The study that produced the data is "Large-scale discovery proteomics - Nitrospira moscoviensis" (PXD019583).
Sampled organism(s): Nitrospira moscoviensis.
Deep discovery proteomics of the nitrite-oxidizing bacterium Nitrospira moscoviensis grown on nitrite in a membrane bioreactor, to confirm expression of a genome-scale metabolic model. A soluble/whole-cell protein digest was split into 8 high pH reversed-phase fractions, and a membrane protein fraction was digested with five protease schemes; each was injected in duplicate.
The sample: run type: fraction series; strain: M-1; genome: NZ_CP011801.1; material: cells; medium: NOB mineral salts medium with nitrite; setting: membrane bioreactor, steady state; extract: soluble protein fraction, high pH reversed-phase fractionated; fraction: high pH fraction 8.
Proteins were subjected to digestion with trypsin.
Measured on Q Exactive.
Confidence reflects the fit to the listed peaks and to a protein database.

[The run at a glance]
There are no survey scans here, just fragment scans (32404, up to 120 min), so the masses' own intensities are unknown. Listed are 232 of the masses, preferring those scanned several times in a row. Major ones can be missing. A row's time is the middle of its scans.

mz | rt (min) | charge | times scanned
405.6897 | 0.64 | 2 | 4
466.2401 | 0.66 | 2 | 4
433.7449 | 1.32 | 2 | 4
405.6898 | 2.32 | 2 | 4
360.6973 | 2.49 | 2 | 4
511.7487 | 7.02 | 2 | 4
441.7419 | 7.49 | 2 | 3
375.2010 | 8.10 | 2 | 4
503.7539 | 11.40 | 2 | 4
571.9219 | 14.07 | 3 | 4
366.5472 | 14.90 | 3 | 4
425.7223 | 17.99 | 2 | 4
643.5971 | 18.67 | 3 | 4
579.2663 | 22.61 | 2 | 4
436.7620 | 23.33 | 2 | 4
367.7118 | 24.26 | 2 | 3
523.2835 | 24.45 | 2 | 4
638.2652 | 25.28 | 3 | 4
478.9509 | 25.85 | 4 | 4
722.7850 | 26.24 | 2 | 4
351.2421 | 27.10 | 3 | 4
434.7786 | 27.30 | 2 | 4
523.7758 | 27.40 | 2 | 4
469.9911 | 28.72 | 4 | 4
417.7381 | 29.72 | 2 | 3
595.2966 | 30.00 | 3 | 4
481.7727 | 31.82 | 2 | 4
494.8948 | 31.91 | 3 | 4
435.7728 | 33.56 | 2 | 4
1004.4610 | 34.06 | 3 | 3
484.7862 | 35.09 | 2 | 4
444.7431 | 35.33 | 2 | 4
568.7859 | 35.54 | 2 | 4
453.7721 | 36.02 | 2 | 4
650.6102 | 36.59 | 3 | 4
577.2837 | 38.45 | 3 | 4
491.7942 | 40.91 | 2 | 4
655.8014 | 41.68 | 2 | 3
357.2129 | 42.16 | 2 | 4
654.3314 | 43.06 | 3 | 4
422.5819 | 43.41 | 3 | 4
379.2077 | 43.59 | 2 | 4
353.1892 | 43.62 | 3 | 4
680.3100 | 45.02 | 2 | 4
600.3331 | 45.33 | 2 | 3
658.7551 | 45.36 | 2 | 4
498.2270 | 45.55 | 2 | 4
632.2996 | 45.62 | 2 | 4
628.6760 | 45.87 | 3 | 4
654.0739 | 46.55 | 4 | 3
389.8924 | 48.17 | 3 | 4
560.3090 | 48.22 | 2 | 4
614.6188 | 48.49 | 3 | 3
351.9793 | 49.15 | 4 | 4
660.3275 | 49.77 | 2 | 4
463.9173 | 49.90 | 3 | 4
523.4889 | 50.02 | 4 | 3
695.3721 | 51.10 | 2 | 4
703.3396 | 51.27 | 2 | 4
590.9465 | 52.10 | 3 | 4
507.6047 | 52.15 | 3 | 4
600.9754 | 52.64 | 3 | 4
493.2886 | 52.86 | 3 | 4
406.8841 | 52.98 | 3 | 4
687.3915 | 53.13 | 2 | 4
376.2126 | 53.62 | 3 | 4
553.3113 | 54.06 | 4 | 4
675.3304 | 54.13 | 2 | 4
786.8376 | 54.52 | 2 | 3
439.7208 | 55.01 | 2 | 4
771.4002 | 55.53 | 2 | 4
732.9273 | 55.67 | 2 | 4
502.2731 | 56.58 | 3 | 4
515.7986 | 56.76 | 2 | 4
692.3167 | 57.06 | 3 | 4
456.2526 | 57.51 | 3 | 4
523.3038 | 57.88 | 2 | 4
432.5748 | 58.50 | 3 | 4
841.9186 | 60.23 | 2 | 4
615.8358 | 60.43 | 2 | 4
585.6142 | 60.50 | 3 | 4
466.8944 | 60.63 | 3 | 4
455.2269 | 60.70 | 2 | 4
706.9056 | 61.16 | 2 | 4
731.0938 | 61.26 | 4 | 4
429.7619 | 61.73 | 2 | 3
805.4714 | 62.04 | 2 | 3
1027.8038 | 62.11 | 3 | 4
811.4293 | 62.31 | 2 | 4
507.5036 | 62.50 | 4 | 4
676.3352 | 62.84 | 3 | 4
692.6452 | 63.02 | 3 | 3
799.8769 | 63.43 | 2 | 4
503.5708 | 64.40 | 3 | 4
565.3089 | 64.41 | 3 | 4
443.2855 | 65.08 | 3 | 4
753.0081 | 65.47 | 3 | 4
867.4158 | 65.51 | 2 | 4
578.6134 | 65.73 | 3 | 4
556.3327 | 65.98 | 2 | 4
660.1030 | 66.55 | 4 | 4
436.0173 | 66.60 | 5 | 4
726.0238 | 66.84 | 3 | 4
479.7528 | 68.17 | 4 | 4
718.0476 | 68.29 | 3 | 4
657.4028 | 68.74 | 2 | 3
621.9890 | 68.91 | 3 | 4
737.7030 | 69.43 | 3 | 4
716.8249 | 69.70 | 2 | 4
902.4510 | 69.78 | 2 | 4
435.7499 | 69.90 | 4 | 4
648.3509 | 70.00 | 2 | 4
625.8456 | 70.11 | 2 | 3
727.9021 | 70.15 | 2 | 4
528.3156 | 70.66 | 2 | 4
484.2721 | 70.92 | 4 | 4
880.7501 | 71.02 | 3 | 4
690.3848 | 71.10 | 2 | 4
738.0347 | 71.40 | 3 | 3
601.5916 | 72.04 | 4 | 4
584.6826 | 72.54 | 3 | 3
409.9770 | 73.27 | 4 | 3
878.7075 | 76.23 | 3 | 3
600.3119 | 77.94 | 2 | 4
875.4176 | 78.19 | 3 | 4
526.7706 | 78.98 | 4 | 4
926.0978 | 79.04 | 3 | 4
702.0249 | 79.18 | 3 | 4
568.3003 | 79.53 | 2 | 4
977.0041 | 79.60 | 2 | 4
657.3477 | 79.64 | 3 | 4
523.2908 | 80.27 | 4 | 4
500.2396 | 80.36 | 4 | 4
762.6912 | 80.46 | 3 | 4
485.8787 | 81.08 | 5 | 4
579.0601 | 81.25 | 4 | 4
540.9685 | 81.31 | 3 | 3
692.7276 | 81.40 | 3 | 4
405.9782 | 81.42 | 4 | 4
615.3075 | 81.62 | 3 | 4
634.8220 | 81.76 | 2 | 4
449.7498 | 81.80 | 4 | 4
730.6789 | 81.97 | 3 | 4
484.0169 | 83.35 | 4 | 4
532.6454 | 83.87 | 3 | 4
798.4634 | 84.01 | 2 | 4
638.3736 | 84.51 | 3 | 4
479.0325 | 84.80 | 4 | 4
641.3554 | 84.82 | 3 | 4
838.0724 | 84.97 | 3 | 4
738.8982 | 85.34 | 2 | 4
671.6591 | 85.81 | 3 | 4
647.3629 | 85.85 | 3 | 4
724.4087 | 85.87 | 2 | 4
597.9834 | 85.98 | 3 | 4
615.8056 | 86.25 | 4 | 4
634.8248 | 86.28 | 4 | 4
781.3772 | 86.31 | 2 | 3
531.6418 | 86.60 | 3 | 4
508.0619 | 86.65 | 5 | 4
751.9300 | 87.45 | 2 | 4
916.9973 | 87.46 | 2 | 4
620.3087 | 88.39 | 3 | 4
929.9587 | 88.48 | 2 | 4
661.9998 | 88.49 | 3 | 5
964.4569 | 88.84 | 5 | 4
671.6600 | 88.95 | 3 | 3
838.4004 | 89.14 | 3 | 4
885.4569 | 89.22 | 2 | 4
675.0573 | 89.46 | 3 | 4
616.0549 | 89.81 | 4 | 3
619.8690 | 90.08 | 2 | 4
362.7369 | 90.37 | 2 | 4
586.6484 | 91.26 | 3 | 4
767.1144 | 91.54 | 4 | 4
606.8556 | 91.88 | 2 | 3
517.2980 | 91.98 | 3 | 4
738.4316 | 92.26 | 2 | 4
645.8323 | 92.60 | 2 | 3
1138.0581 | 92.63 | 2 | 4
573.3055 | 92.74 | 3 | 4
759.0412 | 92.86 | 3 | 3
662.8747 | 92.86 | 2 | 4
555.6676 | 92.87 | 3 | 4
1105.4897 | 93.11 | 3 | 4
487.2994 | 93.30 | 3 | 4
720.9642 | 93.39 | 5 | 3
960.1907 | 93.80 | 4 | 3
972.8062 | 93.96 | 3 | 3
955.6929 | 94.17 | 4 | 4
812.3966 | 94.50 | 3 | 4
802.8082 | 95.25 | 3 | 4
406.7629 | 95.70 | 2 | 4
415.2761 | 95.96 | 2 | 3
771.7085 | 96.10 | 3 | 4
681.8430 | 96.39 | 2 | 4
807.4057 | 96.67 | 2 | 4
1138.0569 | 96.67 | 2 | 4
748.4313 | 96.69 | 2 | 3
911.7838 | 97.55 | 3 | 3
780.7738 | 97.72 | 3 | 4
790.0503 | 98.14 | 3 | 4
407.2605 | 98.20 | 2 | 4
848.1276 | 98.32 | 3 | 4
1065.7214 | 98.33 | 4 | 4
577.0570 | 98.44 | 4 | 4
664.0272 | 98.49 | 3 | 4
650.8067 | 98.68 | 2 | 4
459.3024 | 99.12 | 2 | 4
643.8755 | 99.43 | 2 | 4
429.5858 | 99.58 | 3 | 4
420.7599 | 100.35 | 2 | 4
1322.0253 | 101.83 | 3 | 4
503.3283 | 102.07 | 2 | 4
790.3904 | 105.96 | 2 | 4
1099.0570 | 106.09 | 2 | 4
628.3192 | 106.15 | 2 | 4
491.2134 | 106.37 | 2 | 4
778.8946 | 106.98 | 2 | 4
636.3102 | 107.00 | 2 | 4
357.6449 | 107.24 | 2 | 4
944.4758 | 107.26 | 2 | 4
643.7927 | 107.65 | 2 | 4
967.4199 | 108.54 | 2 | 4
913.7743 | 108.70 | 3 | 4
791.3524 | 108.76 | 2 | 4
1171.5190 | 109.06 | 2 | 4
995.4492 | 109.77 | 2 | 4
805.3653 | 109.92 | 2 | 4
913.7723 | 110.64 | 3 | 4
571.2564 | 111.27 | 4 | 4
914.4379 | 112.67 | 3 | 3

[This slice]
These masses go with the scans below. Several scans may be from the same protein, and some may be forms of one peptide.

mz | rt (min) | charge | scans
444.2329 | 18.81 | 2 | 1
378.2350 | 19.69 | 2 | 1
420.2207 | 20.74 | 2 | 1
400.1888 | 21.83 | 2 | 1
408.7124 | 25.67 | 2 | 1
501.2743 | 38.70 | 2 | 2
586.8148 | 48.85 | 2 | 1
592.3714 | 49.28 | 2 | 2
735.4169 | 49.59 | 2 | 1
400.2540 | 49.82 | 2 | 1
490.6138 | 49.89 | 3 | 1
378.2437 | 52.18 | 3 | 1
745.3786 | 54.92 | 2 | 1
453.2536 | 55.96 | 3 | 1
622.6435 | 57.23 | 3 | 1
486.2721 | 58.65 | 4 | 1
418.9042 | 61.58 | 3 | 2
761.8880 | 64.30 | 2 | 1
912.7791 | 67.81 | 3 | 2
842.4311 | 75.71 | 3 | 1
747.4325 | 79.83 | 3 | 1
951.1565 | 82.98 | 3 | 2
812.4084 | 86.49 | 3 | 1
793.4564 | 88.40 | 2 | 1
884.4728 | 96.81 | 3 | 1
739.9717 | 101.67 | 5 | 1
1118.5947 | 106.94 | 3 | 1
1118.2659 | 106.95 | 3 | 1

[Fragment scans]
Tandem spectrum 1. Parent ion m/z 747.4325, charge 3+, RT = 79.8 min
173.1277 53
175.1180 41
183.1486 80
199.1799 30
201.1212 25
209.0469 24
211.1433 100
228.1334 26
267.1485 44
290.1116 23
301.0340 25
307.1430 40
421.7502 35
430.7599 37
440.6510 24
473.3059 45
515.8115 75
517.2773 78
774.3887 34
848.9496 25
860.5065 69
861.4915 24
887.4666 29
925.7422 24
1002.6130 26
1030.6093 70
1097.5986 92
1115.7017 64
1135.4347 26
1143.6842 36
Candidate peptides:
1. HRIPLVSGIGLPLIQEPLC[+57.0215]K (fairly confident)
Protein: PD-(D/E)XK endonuclease-like domain-containing protein (NITMOv2_2265, A0A0K2GCJ3)
Interpreted peaks:
183.1486,IP-CO internal
211.1433,IP internal
228.1334,GIG internal
290.1116,y2-NH3
307.1430,y2
421.7502,b8-H2O^2
430.7599,b8^2
515.8115,b10^2
517.2773,y4
774.3887,y6
860.5065,b8
887.4666,y7
1002.6130,a10
1030.6093,b10
1097.5986,y9
1115.7017,a11
1143.6842,b11

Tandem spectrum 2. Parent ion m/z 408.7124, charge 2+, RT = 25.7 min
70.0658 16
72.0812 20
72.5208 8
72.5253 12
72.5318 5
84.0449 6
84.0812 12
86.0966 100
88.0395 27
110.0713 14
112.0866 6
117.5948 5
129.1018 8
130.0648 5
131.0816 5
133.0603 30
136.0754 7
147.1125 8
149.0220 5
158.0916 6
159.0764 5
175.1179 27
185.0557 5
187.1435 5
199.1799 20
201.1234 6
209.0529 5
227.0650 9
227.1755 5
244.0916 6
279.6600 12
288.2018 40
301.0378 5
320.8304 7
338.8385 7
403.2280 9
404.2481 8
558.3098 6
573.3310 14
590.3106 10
Candidate peptides:
1. DQGIDLR (tentative)
2. QDGIDIR (doubtful)
Another sequence also explains some of the peaks.
Interpreted peaks (best match):
84.0449,Imm-Q-NH3
86.0966,Imm-L/I
88.0395,a1
112.0866,Imm-R-NH3
158.0916,y1-NH3
175.1179,y1
227.0650,b2-NH3
244.0916,b2
288.2018,y2
403.2280,y3
573.3310,y5

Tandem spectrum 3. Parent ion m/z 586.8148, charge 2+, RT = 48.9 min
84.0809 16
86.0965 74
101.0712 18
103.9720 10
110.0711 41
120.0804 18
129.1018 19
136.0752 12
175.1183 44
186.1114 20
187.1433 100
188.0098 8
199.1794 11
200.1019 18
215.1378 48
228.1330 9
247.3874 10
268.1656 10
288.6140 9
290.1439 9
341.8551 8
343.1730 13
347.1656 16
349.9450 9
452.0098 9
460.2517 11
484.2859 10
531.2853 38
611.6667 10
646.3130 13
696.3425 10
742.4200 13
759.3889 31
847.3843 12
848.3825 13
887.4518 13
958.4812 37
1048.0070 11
Candidate peptides:
1. TLAQLDAIGDR (confident)
Protein: PD-(D/E)XK endonuclease-like domain-containing protein (NITMOv2_2265, A0A0K2GCJ3)
Interpreted peaks:
86.0965,Imm-L/I
101.0712,Imm-Q
175.1183,y1
187.1433,a2
200.1019,AQ internal
215.1378,b2
268.1656,b3-H2O
290.1439,y2
347.1656,y3
460.2517,y4
531.2853,y5
646.3130,y6
759.3889,y7
887.4518,y8
958.4812,y9

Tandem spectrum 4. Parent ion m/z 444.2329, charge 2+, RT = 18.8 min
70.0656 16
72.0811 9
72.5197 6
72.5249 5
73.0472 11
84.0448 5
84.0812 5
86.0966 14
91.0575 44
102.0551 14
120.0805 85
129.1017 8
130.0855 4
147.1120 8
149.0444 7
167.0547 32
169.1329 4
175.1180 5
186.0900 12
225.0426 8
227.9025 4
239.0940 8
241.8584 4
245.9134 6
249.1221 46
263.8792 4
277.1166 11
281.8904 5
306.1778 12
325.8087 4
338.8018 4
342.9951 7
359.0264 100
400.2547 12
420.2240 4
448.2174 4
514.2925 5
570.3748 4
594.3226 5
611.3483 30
Candidate peptides:
1. FEPNGPVK (confident)
Protein: Vitamin B12-dependent ribonucleotide reductase (nrdJ, A0A0K2GCN6)
Interpreted peaks:
70.0656,Imm-P
72.0811,Imm-V
84.0448,Imm-E-H2O
84.0812,Imm-K-NH3
102.0551,Imm-E
120.0805,Imm-F
129.1017,y1-H2O
130.0855,y1-NH3
147.1120,y1
249.1221,a2
277.1166,b2
306.1778,y6^2
400.2547,y4
514.2925,y5
594.3226,y6-NH3
611.3483,y6

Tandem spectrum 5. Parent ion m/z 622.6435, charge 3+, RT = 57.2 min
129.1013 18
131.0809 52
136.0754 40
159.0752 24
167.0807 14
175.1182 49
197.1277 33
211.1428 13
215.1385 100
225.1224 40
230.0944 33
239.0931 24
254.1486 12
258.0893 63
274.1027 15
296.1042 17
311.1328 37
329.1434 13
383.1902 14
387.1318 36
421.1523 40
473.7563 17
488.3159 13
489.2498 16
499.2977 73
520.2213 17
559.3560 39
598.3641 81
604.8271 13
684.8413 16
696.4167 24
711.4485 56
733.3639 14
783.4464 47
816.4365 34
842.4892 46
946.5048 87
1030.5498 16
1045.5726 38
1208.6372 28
Candidate peptides:
1. ELGTPC[+57.0215]YVYSHATLVR (confident)
Protein: Diaminopimelate decarboxylase (lysA, A0A0K2G781)
Interpreted peaks:
131.0809,GT-CO internal
136.0754,Imm-Y
159.0752,GT internal
175.1182,y1
215.1385,a2
225.1224,b2-H2O
230.0944,PC[+57.0215]-CO internal
258.0893,PC[+57.0215] internal
383.1902,b4-H2O
421.1523,PC[+57.0215]Y internal
473.7563,y8^2
488.3159,y4
520.2213,PC[+57.0215]YV internal
559.3560,y5
604.8271,y10^2
684.8413,y11^2
696.4167,y6
733.3639,y12^2
783.4464,y7
946.5048,y8
1045.5726,y9
1208.6372,y10

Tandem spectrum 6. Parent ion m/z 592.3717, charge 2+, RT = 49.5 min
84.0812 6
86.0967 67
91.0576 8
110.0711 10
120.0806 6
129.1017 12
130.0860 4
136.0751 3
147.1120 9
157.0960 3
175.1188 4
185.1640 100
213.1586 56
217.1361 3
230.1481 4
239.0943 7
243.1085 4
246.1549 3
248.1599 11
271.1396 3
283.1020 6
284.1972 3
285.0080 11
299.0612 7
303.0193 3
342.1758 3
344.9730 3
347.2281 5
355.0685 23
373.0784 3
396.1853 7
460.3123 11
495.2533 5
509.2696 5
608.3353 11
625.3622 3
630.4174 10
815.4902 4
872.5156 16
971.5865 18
Candidate peptides:
1. VIVGNAGILVTK (confident)
Protein: Diaminopimelate decarboxylase (lysA, A0A0K2G781)
Interpreted peaks:
84.0812,Imm-K-NH3
86.0967,Imm-L/I
129.1017,y1-H2O
130.0860,y1-NH3
147.1120,y1
157.0960,VG internal
185.1640,a2
213.1586,b2
230.1481,y2-H2O
243.1085,GNA internal
248.1599,y2
271.1396,VGN internal
284.1972,GIL internal
342.1758,VGNA internal
347.2281,y3
460.3123,y4
630.4174,y6
815.4902,y8
872.5156,y9
971.5865,y10

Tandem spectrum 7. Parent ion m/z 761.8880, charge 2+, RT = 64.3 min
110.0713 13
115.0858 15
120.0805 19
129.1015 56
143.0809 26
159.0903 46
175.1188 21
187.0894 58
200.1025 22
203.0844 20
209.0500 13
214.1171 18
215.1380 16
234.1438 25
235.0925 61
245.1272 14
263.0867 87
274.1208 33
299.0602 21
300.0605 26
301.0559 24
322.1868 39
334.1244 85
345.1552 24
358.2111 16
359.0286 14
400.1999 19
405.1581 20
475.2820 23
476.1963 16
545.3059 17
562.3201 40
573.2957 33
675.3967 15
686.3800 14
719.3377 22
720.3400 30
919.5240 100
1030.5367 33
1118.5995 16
Candidate peptides:
1. MMAAAQPFISGAISK (confident)
Protein: Vitamin B12-dependent ribonucleotide reductase (nrdJ, A0A0K2GCN6)
Interpreted peaks:
115.0858,AA-CO internal
120.0805,Imm-F
129.1015,y1-H2O
143.0809,AA internal
200.1025,AQ internal
203.0844,MA internal
214.1171,AAA internal
234.1438,y2
235.0925,a2
245.1272,PF internal
263.0867,b2
274.1208,MAA internal
334.1244,b3
345.1552,MAAA internal
358.2111,PFI internal
405.1581,b4
475.2820,y5
476.1963,b5
562.3201,y6
573.2957,PFISGA internal
675.3967,y7
919.5240,y9
1030.5367,y10-NH3
1118.5995,y11

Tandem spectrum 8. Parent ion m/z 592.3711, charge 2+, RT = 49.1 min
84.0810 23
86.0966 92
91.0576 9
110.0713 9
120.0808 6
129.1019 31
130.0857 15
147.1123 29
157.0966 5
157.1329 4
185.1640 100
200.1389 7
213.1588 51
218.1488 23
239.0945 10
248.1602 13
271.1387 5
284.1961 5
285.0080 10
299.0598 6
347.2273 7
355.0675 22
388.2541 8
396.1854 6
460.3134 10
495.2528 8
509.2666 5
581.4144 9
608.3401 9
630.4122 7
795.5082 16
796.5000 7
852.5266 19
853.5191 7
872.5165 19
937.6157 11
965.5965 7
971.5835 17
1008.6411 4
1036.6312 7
The same precursor as scan 6 and at about the same time. The peaks in common include scan 6's b2, y1, y2, y3, y4, y6, y9 and y10.
Candidate peptides:
1. VIVGNAGILVTK (confident)
Protein: Diaminopimelate decarboxylase (lysA, A0A0K2G781)
Interpreted peaks:
84.0810,Imm-K-NH3
86.0966,Imm-L/I
129.1019,y1-H2O
130.0857,y1-NH3
147.1123,y1
157.0966,VG internal
185.1640,a2
213.1588,b2
248.1602,y2
271.1387,VGN internal
284.1961,GIL internal
347.2273,y3
460.3134,y4
630.4122,y6
872.5165,y9
971.5835,y10
Likely also present: RLVLVVDGLAK, 2+, precursor 591.88. Ions: y2 218.1488, y4 388.2541, b5 581.4144, b7 795.5082, b8 852.5266

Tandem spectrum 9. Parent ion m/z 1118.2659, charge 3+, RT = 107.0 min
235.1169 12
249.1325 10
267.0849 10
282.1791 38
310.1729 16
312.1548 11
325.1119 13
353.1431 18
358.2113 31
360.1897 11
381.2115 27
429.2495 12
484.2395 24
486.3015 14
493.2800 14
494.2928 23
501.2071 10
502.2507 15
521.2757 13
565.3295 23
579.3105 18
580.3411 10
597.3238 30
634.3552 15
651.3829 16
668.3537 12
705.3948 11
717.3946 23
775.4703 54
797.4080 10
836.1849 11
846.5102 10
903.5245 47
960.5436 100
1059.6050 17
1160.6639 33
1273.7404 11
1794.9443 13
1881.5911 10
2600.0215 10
Candidate peptides:
1. ATVETIAESTTDGVIAPLFYLTVGGAPLALAYK (fairly confident)
Protein: Cobalamin biosynthesis protein CobD (cobD, A0A0K2GBL2)
Interpreted peaks:
282.1791,IAP internal
310.1729,y2
358.2113,PLF internal
381.2115,y3
429.2495,APLF internal
484.2395,b5-H2O
494.2928,y4
502.2507,b5
521.2757,PLFY internal
565.3295,y5
597.3238,b6-H2O
634.3552,PLFYL internal
668.3537,b7-H2O
775.4703,y7
797.4080,b8-H2O
846.5102,y8
903.5245,y9
960.5436,y10
1059.6050,y11
1160.6639,y12
1273.7404,y13

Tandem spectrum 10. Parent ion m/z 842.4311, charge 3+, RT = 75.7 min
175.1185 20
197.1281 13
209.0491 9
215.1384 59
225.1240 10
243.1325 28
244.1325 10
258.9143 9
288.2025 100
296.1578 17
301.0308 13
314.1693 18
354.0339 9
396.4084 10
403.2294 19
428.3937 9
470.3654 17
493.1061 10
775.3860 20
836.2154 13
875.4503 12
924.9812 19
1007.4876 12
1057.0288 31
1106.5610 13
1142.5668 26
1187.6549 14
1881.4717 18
Candidate peptides:
1. ELAVTYLDRYDLAQVKEDDLR (fairly confident)
Protein: Vitamin B12-dependent ribonucleotide reductase (nrdJ, A0A0K2GCN6)
Interpreted peaks:
175.1185,y1
215.1384,a2
225.1240,b2-H2O
243.1325,b2
288.2025,y2
296.1578,b3-H2O
314.1693,b3
403.2294,y3
775.3860,y6
924.9812,y15^2
1057.0288,y17^2
1106.5610,y18^2

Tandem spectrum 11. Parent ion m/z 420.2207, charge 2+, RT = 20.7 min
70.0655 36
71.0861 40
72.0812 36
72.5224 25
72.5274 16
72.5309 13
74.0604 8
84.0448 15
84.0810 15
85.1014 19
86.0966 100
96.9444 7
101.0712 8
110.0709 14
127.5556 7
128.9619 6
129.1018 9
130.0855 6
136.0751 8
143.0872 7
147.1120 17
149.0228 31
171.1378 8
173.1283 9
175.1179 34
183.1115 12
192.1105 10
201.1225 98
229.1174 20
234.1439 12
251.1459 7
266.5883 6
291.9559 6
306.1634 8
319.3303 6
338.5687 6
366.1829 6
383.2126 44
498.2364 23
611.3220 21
Candidate peptides:
1. DLLDHAR (fairly confident)
Protein: Cobalamin biosynthesis protein CobD (cobD, A0A0K2GBL2)
Interpreted peaks:
86.0966,Imm-L/I
110.0709,Imm-H
175.1179,y1
201.1225,a2
229.1174,b2
306.1634,y5^2
366.1829,y3-NH3
383.2126,y3
498.2364,y4
611.3220,y5

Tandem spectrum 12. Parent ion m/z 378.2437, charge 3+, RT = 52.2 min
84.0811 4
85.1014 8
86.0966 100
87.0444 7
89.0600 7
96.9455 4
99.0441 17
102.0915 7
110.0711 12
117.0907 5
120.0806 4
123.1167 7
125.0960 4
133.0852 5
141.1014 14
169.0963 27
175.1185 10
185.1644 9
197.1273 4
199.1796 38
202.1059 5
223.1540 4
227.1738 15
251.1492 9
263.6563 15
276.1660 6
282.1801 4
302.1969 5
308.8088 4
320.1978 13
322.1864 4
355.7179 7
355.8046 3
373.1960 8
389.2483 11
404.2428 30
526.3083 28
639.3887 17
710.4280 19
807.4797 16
Candidate peptides:
1. LLVPALHITR (confident)
Protein: PD-(D/E)XK endonuclease-like domain-containing protein (NITMOv2_2265, A0A0K2GCJ3)
Interpreted peaks:
86.0966,Imm-L/I
110.0711,Imm-H
141.1014,PA-CO internal
169.0963,PA internal
175.1185,y1
197.1273,VP internal
199.1796,a2
223.1540,LH-CO internal
227.1738,b2
251.1492,LH internal
263.6563,y4^2
276.1660,y2
282.1801,PAL internal
320.1978,y5^2
322.1864,ALH internal
355.7179,y6^2
389.2483,y3
404.2428,y7^2
526.3083,y4
639.3887,y5
710.4280,y6
807.4797,y7

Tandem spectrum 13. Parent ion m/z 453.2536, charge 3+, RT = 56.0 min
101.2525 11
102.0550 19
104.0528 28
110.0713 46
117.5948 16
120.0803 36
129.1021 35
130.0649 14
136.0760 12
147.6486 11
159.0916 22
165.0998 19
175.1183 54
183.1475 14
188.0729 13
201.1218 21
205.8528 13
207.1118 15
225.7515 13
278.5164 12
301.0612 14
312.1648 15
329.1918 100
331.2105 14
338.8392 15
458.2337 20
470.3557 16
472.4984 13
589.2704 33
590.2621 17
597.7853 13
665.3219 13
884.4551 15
Candidate peptides:
1. DLKVTLVMEPGR (fairly confident)
Protein: Diaminopimelate decarboxylase (lysA, A0A0K2G781)
Interpreted peaks:
102.0550,Imm-E
104.0528,Imm-M
165.0998,y3^2
175.1183,y1
201.1218,a2
312.1648,y3-NH3
329.1918,y3
458.2337,y4
589.2704,y5
884.4551,y8-H2O

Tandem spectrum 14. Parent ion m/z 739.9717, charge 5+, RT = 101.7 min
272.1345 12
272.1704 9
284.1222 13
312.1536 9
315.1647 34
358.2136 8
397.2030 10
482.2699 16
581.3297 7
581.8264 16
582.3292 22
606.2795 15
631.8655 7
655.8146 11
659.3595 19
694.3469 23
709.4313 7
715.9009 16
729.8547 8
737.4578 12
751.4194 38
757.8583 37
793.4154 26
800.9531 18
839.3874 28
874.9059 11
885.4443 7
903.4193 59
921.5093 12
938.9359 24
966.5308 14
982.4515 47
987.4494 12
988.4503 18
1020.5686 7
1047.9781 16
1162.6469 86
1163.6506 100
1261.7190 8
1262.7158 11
Candidate peptides:
1. DRPLPDVKPGELLAVMSAGAYGFVMSSNYNSRPR via the M+1 peak (confident)
Protein: Diaminopimelate decarboxylase (lysA, A0A0K2G781)
Interpreted peaks:
272.1345,b2
272.1704,y2
284.1222,PGE internal
312.1536,PDV internal
397.2030,PGEL internal
482.2699,b4
581.3297,PGELLA internal
582.3292,PGELLA internal iso1
606.2795,y10^2
655.8146,y11^2
659.3595,b12^2
694.3469,b6
715.9009,b13^2
751.4194,b14^2
757.8583,y13^2
793.4154,b7
800.9531,b15^2
839.3874,y14^2
874.9059,y15^2
903.4193,y16^2
921.5093,b8
938.9359,y17^2
982.4515,y18^2
1047.9781,y19^2

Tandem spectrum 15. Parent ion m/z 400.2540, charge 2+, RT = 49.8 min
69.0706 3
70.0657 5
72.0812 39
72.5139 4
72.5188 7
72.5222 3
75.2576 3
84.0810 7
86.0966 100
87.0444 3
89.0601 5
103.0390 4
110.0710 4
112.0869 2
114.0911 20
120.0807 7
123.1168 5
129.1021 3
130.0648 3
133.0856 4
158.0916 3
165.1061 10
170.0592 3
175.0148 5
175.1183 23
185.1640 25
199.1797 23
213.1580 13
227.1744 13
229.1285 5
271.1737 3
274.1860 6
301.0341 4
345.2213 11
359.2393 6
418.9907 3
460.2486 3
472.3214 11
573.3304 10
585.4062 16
Candidate peptides:
1. LLLDGIR (confident)
Protein: PD-(D/E)XK endonuclease-like domain-containing protein (NITMOv2_2265, A0A0K2GCJ3)
Interpreted peaks:
86.0966,Imm-L/I
112.0869,Imm-R-NH3
158.0916,y1-NH3
175.1183,y1
199.1797,a2
227.1744,b2
271.1737,y2-NH3
345.2213,y3
460.2486,y4
573.3304,y5

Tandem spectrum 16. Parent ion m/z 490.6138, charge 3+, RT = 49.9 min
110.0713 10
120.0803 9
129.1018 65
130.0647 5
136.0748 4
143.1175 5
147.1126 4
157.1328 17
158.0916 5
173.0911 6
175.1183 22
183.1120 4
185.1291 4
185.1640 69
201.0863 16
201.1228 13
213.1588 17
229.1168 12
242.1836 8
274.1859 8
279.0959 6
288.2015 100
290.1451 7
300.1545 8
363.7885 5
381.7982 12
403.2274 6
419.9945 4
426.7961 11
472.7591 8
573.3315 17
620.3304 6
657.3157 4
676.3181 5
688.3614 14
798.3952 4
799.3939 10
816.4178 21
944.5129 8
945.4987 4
Candidate peptides:
1. LVEALKQDGIDIR (confident)
Protein: Diaminopimelate decarboxylase (lysA, A0A0K2G781)
Interpreted peaks:
157.1328,AL-CO internal
158.0916,y1-NH3
173.0911,EA-CO internal
175.1183,y1
185.1291,AL internal
185.1640,a2
201.0863,EA internal
201.1228,VE-CO internal
213.1588,b2
229.1168,VE internal
242.1836,LK internal
288.2015,y2
300.1545,VEA internal
403.2274,y3
472.7591,y8^2
573.3315,y5
620.3304,y11-H2O^2
688.3614,y6
799.3939,y7-NH3
816.4178,y7
944.5129,y8

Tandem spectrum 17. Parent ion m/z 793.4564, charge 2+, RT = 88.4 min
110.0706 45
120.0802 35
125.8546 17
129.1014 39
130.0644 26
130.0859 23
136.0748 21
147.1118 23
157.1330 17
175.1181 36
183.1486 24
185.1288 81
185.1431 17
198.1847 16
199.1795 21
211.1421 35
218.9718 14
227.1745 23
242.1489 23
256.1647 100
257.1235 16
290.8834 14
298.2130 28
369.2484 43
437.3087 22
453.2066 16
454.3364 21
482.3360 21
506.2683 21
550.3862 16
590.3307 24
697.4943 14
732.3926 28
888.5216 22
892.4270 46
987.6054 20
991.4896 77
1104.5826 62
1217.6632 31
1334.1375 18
Candidate peptides:
1. LAALLIVC[+57.0215]AAGLTSGR (confident)
Protein: Cobalamin biosynthesis protein CobD (cobD, A0A0K2GBL2)
Interpreted peaks:
157.1330,a2
175.1181,y1
185.1288,b2
199.1795,LL-CO internal
227.1745,LL internal
242.1489,AGL internal
256.1647,b3
298.2130,ALL internal
369.2484,b4
454.3364,a5
482.3360,b5
590.3307,y6
732.3926,y8
892.4270,y9
991.4896,y10
1104.5826,y11
1217.6632,y12

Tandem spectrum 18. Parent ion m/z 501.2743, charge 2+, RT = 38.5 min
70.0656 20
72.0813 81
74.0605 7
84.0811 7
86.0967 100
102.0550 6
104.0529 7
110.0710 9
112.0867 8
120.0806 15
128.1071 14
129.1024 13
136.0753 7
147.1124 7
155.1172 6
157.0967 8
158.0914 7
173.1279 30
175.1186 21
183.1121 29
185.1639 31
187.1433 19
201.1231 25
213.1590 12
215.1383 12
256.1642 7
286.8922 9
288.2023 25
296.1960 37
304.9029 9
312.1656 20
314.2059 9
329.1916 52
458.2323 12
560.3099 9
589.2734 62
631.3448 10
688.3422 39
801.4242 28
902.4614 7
Compared with scan 13, this peptide measures about 356.20 Da lighter. Recurring here: scan 13's y1, y3, y4 and y5.
Candidate peptides:
1. VTLVMEPGR (confident)
Protein: Diaminopimelate decarboxylase (lysA, A0A0K2G781)
Interpreted peaks:
70.0656,Imm-P
72.0813,Imm-V
74.0605,Imm-T
86.0967,Imm-L/I
102.0550,Imm-E
104.0529,Imm-M
112.0867,Imm-R-NH3
158.0914,y1-NH3
173.1279,a2
175.1186,y1
183.1121,b2-H2O
185.1639,LV-CO internal
187.1433,TL-CO internal
201.1231,b2
213.1590,LV internal
215.1383,TL internal
296.1960,b3-H2O
312.1656,y3-NH3
314.2059,b3
329.1916,y3
458.2323,y4
589.2734,y5
688.3422,y6
801.4242,y7

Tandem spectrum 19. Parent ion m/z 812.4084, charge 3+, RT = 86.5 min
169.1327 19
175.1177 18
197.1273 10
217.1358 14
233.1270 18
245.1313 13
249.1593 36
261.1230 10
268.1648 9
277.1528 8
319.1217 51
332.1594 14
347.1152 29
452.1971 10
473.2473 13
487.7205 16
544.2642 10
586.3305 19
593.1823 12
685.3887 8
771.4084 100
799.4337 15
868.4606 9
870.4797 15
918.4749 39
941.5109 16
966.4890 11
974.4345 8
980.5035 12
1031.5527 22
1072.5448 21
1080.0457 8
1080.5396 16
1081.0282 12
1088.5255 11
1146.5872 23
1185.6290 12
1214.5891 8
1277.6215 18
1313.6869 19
Candidate peptides:
1. YLPYAFTEHGAIMAANVLNSPR (confident)
Protein: KilA-N, DNA-binding domain protein (NITMOv2_1501, A0A0K2GBH4)
Interpreted peaks:
175.1177,y1
249.1593,a2
277.1528,b2
332.1594,PYA internal
473.2473,y4
586.3305,y5
685.3887,y6
799.4337,y7
870.4797,y8
941.5109,y9
1072.5448,y10
1080.0457,y20^2
1080.5396,y20^2 iso1
1185.6290,y11
1313.6869,y13

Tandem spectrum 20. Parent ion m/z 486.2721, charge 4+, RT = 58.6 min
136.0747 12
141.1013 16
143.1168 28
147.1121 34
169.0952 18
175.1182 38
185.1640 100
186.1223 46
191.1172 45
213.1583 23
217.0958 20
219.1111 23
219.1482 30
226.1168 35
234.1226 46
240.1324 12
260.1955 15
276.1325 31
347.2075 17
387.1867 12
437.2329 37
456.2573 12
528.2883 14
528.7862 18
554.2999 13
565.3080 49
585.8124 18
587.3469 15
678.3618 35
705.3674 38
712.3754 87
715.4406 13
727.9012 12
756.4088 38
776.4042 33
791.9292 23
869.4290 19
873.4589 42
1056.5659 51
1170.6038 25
Candidate peptides:
1. IVFAGVGKNPDEIRDALK (confident)
Protein: Diaminopimelate decarboxylase (lysA, A0A0K2G781)
Interpreted peaks:
147.1121,y1
185.1640,a2
213.1583,b2
260.1955,y2
276.1325,FAG internal
456.2573,IRDA internal
528.2883,y15^3
528.7862,y9^2
585.8124,y10^2
587.3469,b6
678.3618,y12^2
715.4406,y6
727.9012,y13^2
756.4088,y14^2
791.9292,y15^2
1056.5659,y9
1170.6038,y10

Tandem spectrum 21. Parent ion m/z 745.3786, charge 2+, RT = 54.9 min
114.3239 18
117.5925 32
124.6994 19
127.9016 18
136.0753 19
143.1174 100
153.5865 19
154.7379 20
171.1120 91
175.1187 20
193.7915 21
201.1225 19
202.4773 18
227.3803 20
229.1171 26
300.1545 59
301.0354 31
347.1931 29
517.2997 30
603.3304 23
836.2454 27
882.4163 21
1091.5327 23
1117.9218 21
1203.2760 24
Candidate peptides:
1. AVEVQTDVMAVAEK (fairly confident)
Protein: Vitamin B12-dependent ribonucleotide reductase (nrdJ, A0A0K2GCN6)
Interpreted peaks:
143.1174,a2
171.1120,b2
201.1225,VE-CO internal
229.1171,VE internal
300.1545,b3
347.1931,y3
517.2997,y5
1091.5327,y10

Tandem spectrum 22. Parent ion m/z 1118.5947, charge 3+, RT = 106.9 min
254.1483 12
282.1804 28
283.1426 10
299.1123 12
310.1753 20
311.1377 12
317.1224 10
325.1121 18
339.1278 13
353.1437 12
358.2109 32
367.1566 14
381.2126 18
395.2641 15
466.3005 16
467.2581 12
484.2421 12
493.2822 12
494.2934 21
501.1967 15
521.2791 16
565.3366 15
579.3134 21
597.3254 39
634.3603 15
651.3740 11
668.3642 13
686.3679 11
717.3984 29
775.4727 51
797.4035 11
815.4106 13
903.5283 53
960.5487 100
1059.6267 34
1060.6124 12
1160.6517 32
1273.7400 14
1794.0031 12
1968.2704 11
Candidate peptides:
1. ATVETIAESTTDGVIAPLFYLTVGGAPLALAYK via the M+1 peak (fairly confident)
Protein: Cobalamin biosynthesis protein CobD (cobD, A0A0K2GBL2)
Interpreted peaks:
254.1483,b3-H2O
282.1804,IAP internal
283.1426,FY-CO internal
310.1753,y2
311.1377,FY internal
358.2109,PLF internal
381.2126,y3
395.2641,IAPL internal
466.3005,PLALA internal
484.2421,b5-H2O
494.2934,y4
565.3366,y5
597.3254,b6-H2O
634.3603,PLFYL internal
668.3642,b7-H2O
686.3679,b7
775.4727,y7
797.4035,b8-H2O
815.4106,b8
903.5283,y9
960.5487,y10
1059.6267,y11
1160.6517,y12
1273.7400,y13
1794.0031,y17

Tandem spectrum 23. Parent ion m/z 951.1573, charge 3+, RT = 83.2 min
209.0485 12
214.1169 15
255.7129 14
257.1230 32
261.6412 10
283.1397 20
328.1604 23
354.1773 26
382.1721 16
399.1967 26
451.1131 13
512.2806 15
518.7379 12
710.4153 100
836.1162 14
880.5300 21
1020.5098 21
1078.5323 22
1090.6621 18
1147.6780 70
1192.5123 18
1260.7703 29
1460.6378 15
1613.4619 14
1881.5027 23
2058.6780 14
Candidate peptides:
1. AGQAALAIDGDDEPEHIGPIAVPPEVIR via the M+1 peak (fairly confident)
Protein: PD-(D/E)XK endonuclease-like domain-containing protein (NITMOv2_2265, A0A0K2GCJ3)
Interpreted peaks:
257.1230,b3
328.1604,b4
382.1721,b5-NH3
399.1967,b5
512.2806,b6
710.4153,y6
880.5300,y8
1020.5098,y19^2
1090.6621,y10
1147.6780,y11
1260.7703,y12

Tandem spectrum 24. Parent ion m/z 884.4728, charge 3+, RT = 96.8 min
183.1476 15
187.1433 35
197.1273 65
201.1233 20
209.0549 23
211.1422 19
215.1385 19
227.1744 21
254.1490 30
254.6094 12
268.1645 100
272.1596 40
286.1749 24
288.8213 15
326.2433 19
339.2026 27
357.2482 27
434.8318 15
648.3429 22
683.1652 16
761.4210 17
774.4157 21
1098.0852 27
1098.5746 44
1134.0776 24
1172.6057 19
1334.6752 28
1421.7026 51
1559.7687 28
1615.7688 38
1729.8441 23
Candidate peptides:
1. LTAVAPLQQIGHSSGTWAALWSTVR via the M+1 peak (tentative)
2. LTAVAPLQ[+0.9840]QIGHSSGTWAALWSTVR (doubtful)
3. LTAVAPLQQ[+0.9840]IGHSSGTWAALWSTVR (doubtful)
A deamidated peptide is hard to tell from a heavier isotope of the unmodified one.
Protein: PD-(D/E)XK endonuclease-like domain-containing protein (NITMOv2_2265, A0A0K2GCJ3)
Interpreted peaks (best match):
183.1476,PL-CO internal
187.1433,a2
197.1273,b2-H2O
201.1233,TV internal
211.1422,PL internal
215.1385,b2
254.1490,TAV-H2O internal
268.1645,b3-H2O
272.1596,TAV internal
286.1749,b3
339.2026,PLQ internal
648.3429,y5
761.4210,y6
1098.0852,y20^2
1172.6057,y10-H2O
1334.6752,y12
1421.7026,y13
1615.7688,y15

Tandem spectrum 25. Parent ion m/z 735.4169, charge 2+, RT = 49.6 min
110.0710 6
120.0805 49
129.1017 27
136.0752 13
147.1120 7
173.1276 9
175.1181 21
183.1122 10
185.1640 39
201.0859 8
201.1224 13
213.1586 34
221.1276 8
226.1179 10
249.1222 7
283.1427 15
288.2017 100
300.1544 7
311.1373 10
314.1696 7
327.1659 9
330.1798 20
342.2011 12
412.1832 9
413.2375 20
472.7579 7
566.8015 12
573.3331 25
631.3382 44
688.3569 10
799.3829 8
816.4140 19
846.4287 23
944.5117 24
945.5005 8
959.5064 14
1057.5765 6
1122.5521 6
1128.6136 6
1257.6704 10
Same neutral mass as scan 16, at another charge and at about the same time. Recurring here: that scan's b2, y1, y2, y5, y6, y7, y8 and y8^2.
Candidate peptides:
1. LVEALKQDGIDIR (confident)
Protein: Diaminopimelate decarboxylase (lysA, A0A0K2G781)
Interpreted peaks:
175.1181,y1
185.1640,a2
201.0859,EA internal
213.1586,b2
288.2017,y2
300.1544,VEA internal
314.1696,EAL internal
342.2011,b3
413.2375,b4
472.7579,y8^2
573.3331,y5
688.3569,y6
799.3829,y7-NH3
816.4140,y7
944.5117,y8
1257.6704,y11

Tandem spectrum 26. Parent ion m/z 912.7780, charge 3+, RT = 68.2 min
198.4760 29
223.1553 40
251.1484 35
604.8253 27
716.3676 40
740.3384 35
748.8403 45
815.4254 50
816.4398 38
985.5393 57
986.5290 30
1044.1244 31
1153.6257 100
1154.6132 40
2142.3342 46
Candidate peptides:
1. HLFRPDEAAESQDSPAGLVQQGLDR (fairly confident)
Protein: PD-(D/E)XK endonuclease-like domain-containing protein (NITMOv2_2265, A0A0K2GCJ3)
Interpreted peaks:
223.1553,a2
251.1484,b2
716.3676,y6
748.8403,b13^2
815.4254,y7
985.5393,y9
1153.6257,y11

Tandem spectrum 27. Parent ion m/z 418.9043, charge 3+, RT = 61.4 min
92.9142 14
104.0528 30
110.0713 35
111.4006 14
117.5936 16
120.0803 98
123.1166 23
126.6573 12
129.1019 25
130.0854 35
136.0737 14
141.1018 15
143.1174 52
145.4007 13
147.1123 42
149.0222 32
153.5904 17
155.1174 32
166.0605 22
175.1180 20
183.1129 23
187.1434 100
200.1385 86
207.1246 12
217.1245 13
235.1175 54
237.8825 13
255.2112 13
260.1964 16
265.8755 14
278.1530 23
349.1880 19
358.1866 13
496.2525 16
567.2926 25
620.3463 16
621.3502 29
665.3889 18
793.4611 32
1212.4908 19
Candidate peptides:
1. NIPHIIAFAMK (confident)
Protein: Diaminopimelate decarboxylase (lysA, A0A0K2G781)
Interpreted peaks:
104.0528,Imm-M
110.0713,Imm-H
120.0803,Imm-F
129.1019,y1-H2O
130.0854,y1-NH3
147.1123,y1
200.1385,a2
278.1530,y2
349.1880,y3
496.2525,y4
567.2926,y5
793.4611,y7

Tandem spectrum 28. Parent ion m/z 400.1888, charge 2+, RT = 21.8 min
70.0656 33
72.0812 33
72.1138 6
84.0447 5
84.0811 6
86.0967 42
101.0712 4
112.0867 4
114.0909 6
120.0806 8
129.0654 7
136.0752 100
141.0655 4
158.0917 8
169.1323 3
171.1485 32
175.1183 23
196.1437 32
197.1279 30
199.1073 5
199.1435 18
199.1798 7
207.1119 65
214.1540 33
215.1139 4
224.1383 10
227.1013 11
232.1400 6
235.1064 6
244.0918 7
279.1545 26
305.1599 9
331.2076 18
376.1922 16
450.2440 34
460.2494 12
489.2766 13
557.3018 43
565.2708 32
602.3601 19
Candidate peptides:
1. AYDGAFR (fairly confident)
Protein: Diaminopimelate decarboxylase (lysA, A0A0K2G781)
Interpreted peaks:
112.0867,Imm-R-NH3
120.0806,Imm-F
136.0752,Imm-Y
158.0917,y1-NH3
175.1183,y1
207.1119,a2
235.1064,b2
244.0918,DGA internal
305.1599,y2-NH3
376.1922,y3-NH3
450.2440,y4
565.2708,y5

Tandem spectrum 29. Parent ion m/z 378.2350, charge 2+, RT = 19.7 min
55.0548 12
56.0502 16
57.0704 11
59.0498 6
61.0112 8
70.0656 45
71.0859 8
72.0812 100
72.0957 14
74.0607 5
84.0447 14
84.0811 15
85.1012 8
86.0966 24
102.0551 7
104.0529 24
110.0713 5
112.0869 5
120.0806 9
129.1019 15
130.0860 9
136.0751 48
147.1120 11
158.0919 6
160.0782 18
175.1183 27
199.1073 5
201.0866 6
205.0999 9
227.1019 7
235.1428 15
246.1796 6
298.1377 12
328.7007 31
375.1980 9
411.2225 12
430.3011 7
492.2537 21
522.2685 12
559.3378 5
Candidate peptides:
1. VPEALVK (confident)
Protein: Diaminopimelate decarboxylase (lysA, A0A0K2G781)
Interpreted peaks:
70.0656,Imm-P
72.0812,Imm-V
84.0447,Imm-E-H2O
84.0811,Imm-K-NH3
86.0966,Imm-L/I
102.0551,Imm-E
129.1019,y1-H2O
130.0860,y1-NH3
147.1120,y1
246.1796,y2
298.1377,PEA internal
328.7007,y6^2
411.2225,PEAL internal
430.3011,y4
559.3378,y5

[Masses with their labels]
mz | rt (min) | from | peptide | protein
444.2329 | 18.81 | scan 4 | FEPNGPVK | nrdJ
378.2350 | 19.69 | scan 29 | VPEALVK | lysA
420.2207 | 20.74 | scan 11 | DLLDHAR | cobD
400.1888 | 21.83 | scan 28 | AYDGAFR | lysA
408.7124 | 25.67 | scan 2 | DQGIDLR (only a guess) | -
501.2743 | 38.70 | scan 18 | VTLVMEPGR | lysA
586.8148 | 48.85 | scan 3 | TLAQLDAIGDR | PD-(D/E)XK endonuclease-like domain-containing protein (A0A0K2GCJ3)
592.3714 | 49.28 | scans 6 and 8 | VIVGNAGILVTK | lysA
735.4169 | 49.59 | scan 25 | LVEALKQDGIDIR | lysA
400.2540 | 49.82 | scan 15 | LLLDGIR | PD-(D/E)XK endonuclease-like domain-containing protein (A0A0K2GCJ3)
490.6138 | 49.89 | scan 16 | LVEALKQDGIDIR | lysA
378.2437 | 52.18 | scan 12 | LLVPALHITR | PD-(D/E)XK endonuclease-like domain-containing protein (A0A0K2GCJ3)
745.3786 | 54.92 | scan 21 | AVEVQTDVMAVAEK | nrdJ
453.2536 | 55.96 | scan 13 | DLKVTLVMEPGR | lysA
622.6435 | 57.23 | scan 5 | ELGTPC[+57.0215]YVYSHATLVR | lysA
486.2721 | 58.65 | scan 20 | IVFAGVGKNPDEIRDALK | lysA
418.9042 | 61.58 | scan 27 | NIPHIIAFAMK | lysA
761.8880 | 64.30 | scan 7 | MMAAAQPFISGAISK | nrdJ
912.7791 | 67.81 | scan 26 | HLFRPDEAAESQDSPAGLVQQGLDR | PD-(D/E)XK endonuclease-like domain-containing protein (A0A0K2GCJ3)
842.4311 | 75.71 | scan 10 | ELAVTYLDRYDLAQVKEDDLR | nrdJ
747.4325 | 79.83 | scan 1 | HRIPLVSGIGLPLIQEPLC[+57.0215]K | PD-(D/E)XK endonuclease-like domain-containing protein (A0A0K2GCJ3)
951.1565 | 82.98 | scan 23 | AGQAALAIDGDDEPEHIGPIAVPPEVIR via the M+1 peak | PD-(D/E)XK endonuclease-like domain-containing protein (A0A0K2GCJ3)
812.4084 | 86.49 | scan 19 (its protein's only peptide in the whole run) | YLPYAFTEHGAIMAANVLNSPR | KilA-N, DNA-binding domain protein (A0A0K2GBH4) (rests on one peptide)
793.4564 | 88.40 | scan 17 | LAALLIVC[+57.0215]AAGLTSGR | cobD
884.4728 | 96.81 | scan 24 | LTAVAPLQQIGHSSGTWAALWSTVR via the M+1 peak (uncertain) | PD-(D/E)XK endonuclease-like domain-containing protein (A0A0K2GCJ3)
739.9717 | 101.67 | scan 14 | DRPLPDVKPGELLAVMSAGAYGFVMSSNYNSRPR via the M+1 peak | lysA
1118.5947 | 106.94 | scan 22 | ATVETIAESTTDGVIAPLFYLTVGGAPLALAYK via the M+1 peak | cobD
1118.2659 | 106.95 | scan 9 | ATVETIAESTTDGVIAPLFYLTVGGAPLALAYK | cobD

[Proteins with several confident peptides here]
- Scans 1, 3, 12, 15, 23, 24 and 26: 7 peptides of PD-(D/E)XK endonuclease-like domain-containing protein (NITMOv2_2265, A0A0K2GCJ3). These scans cover residues 104-128, 333-352, 399-408, 419-446, 482-506, 510-520 and 1001-1007 of its 1059 residues.
- Scans 4, 7, 10 and 21: 4 peptides of Vitamin B12-dependent ribonucleotide reductase (nrdJ, A0A0K2GCN6). These scans cover residues 853-867, 917-930, 1023-1030 and 1048-1068 of its 1176 residues.
- Scans 5, 6, 8, 13, 14, 16, 18, 20, 25, 27, 28 and 29: 10 peptides of Diaminopimelate decarboxylase (lysA, A0A0K2G781). These scans cover residues 24-39, 43-60, 99-116, 220-232, 265-288 and 353-393 of its 420 residues.
- Scans 9, 11, 17 and 22: 3 peptides of Cobalamin biosynthesis protein CobD (cobD, A0A0K2GBL2). These scans cover residues 100-106, 143-175 and 212-227 of its 318 residues.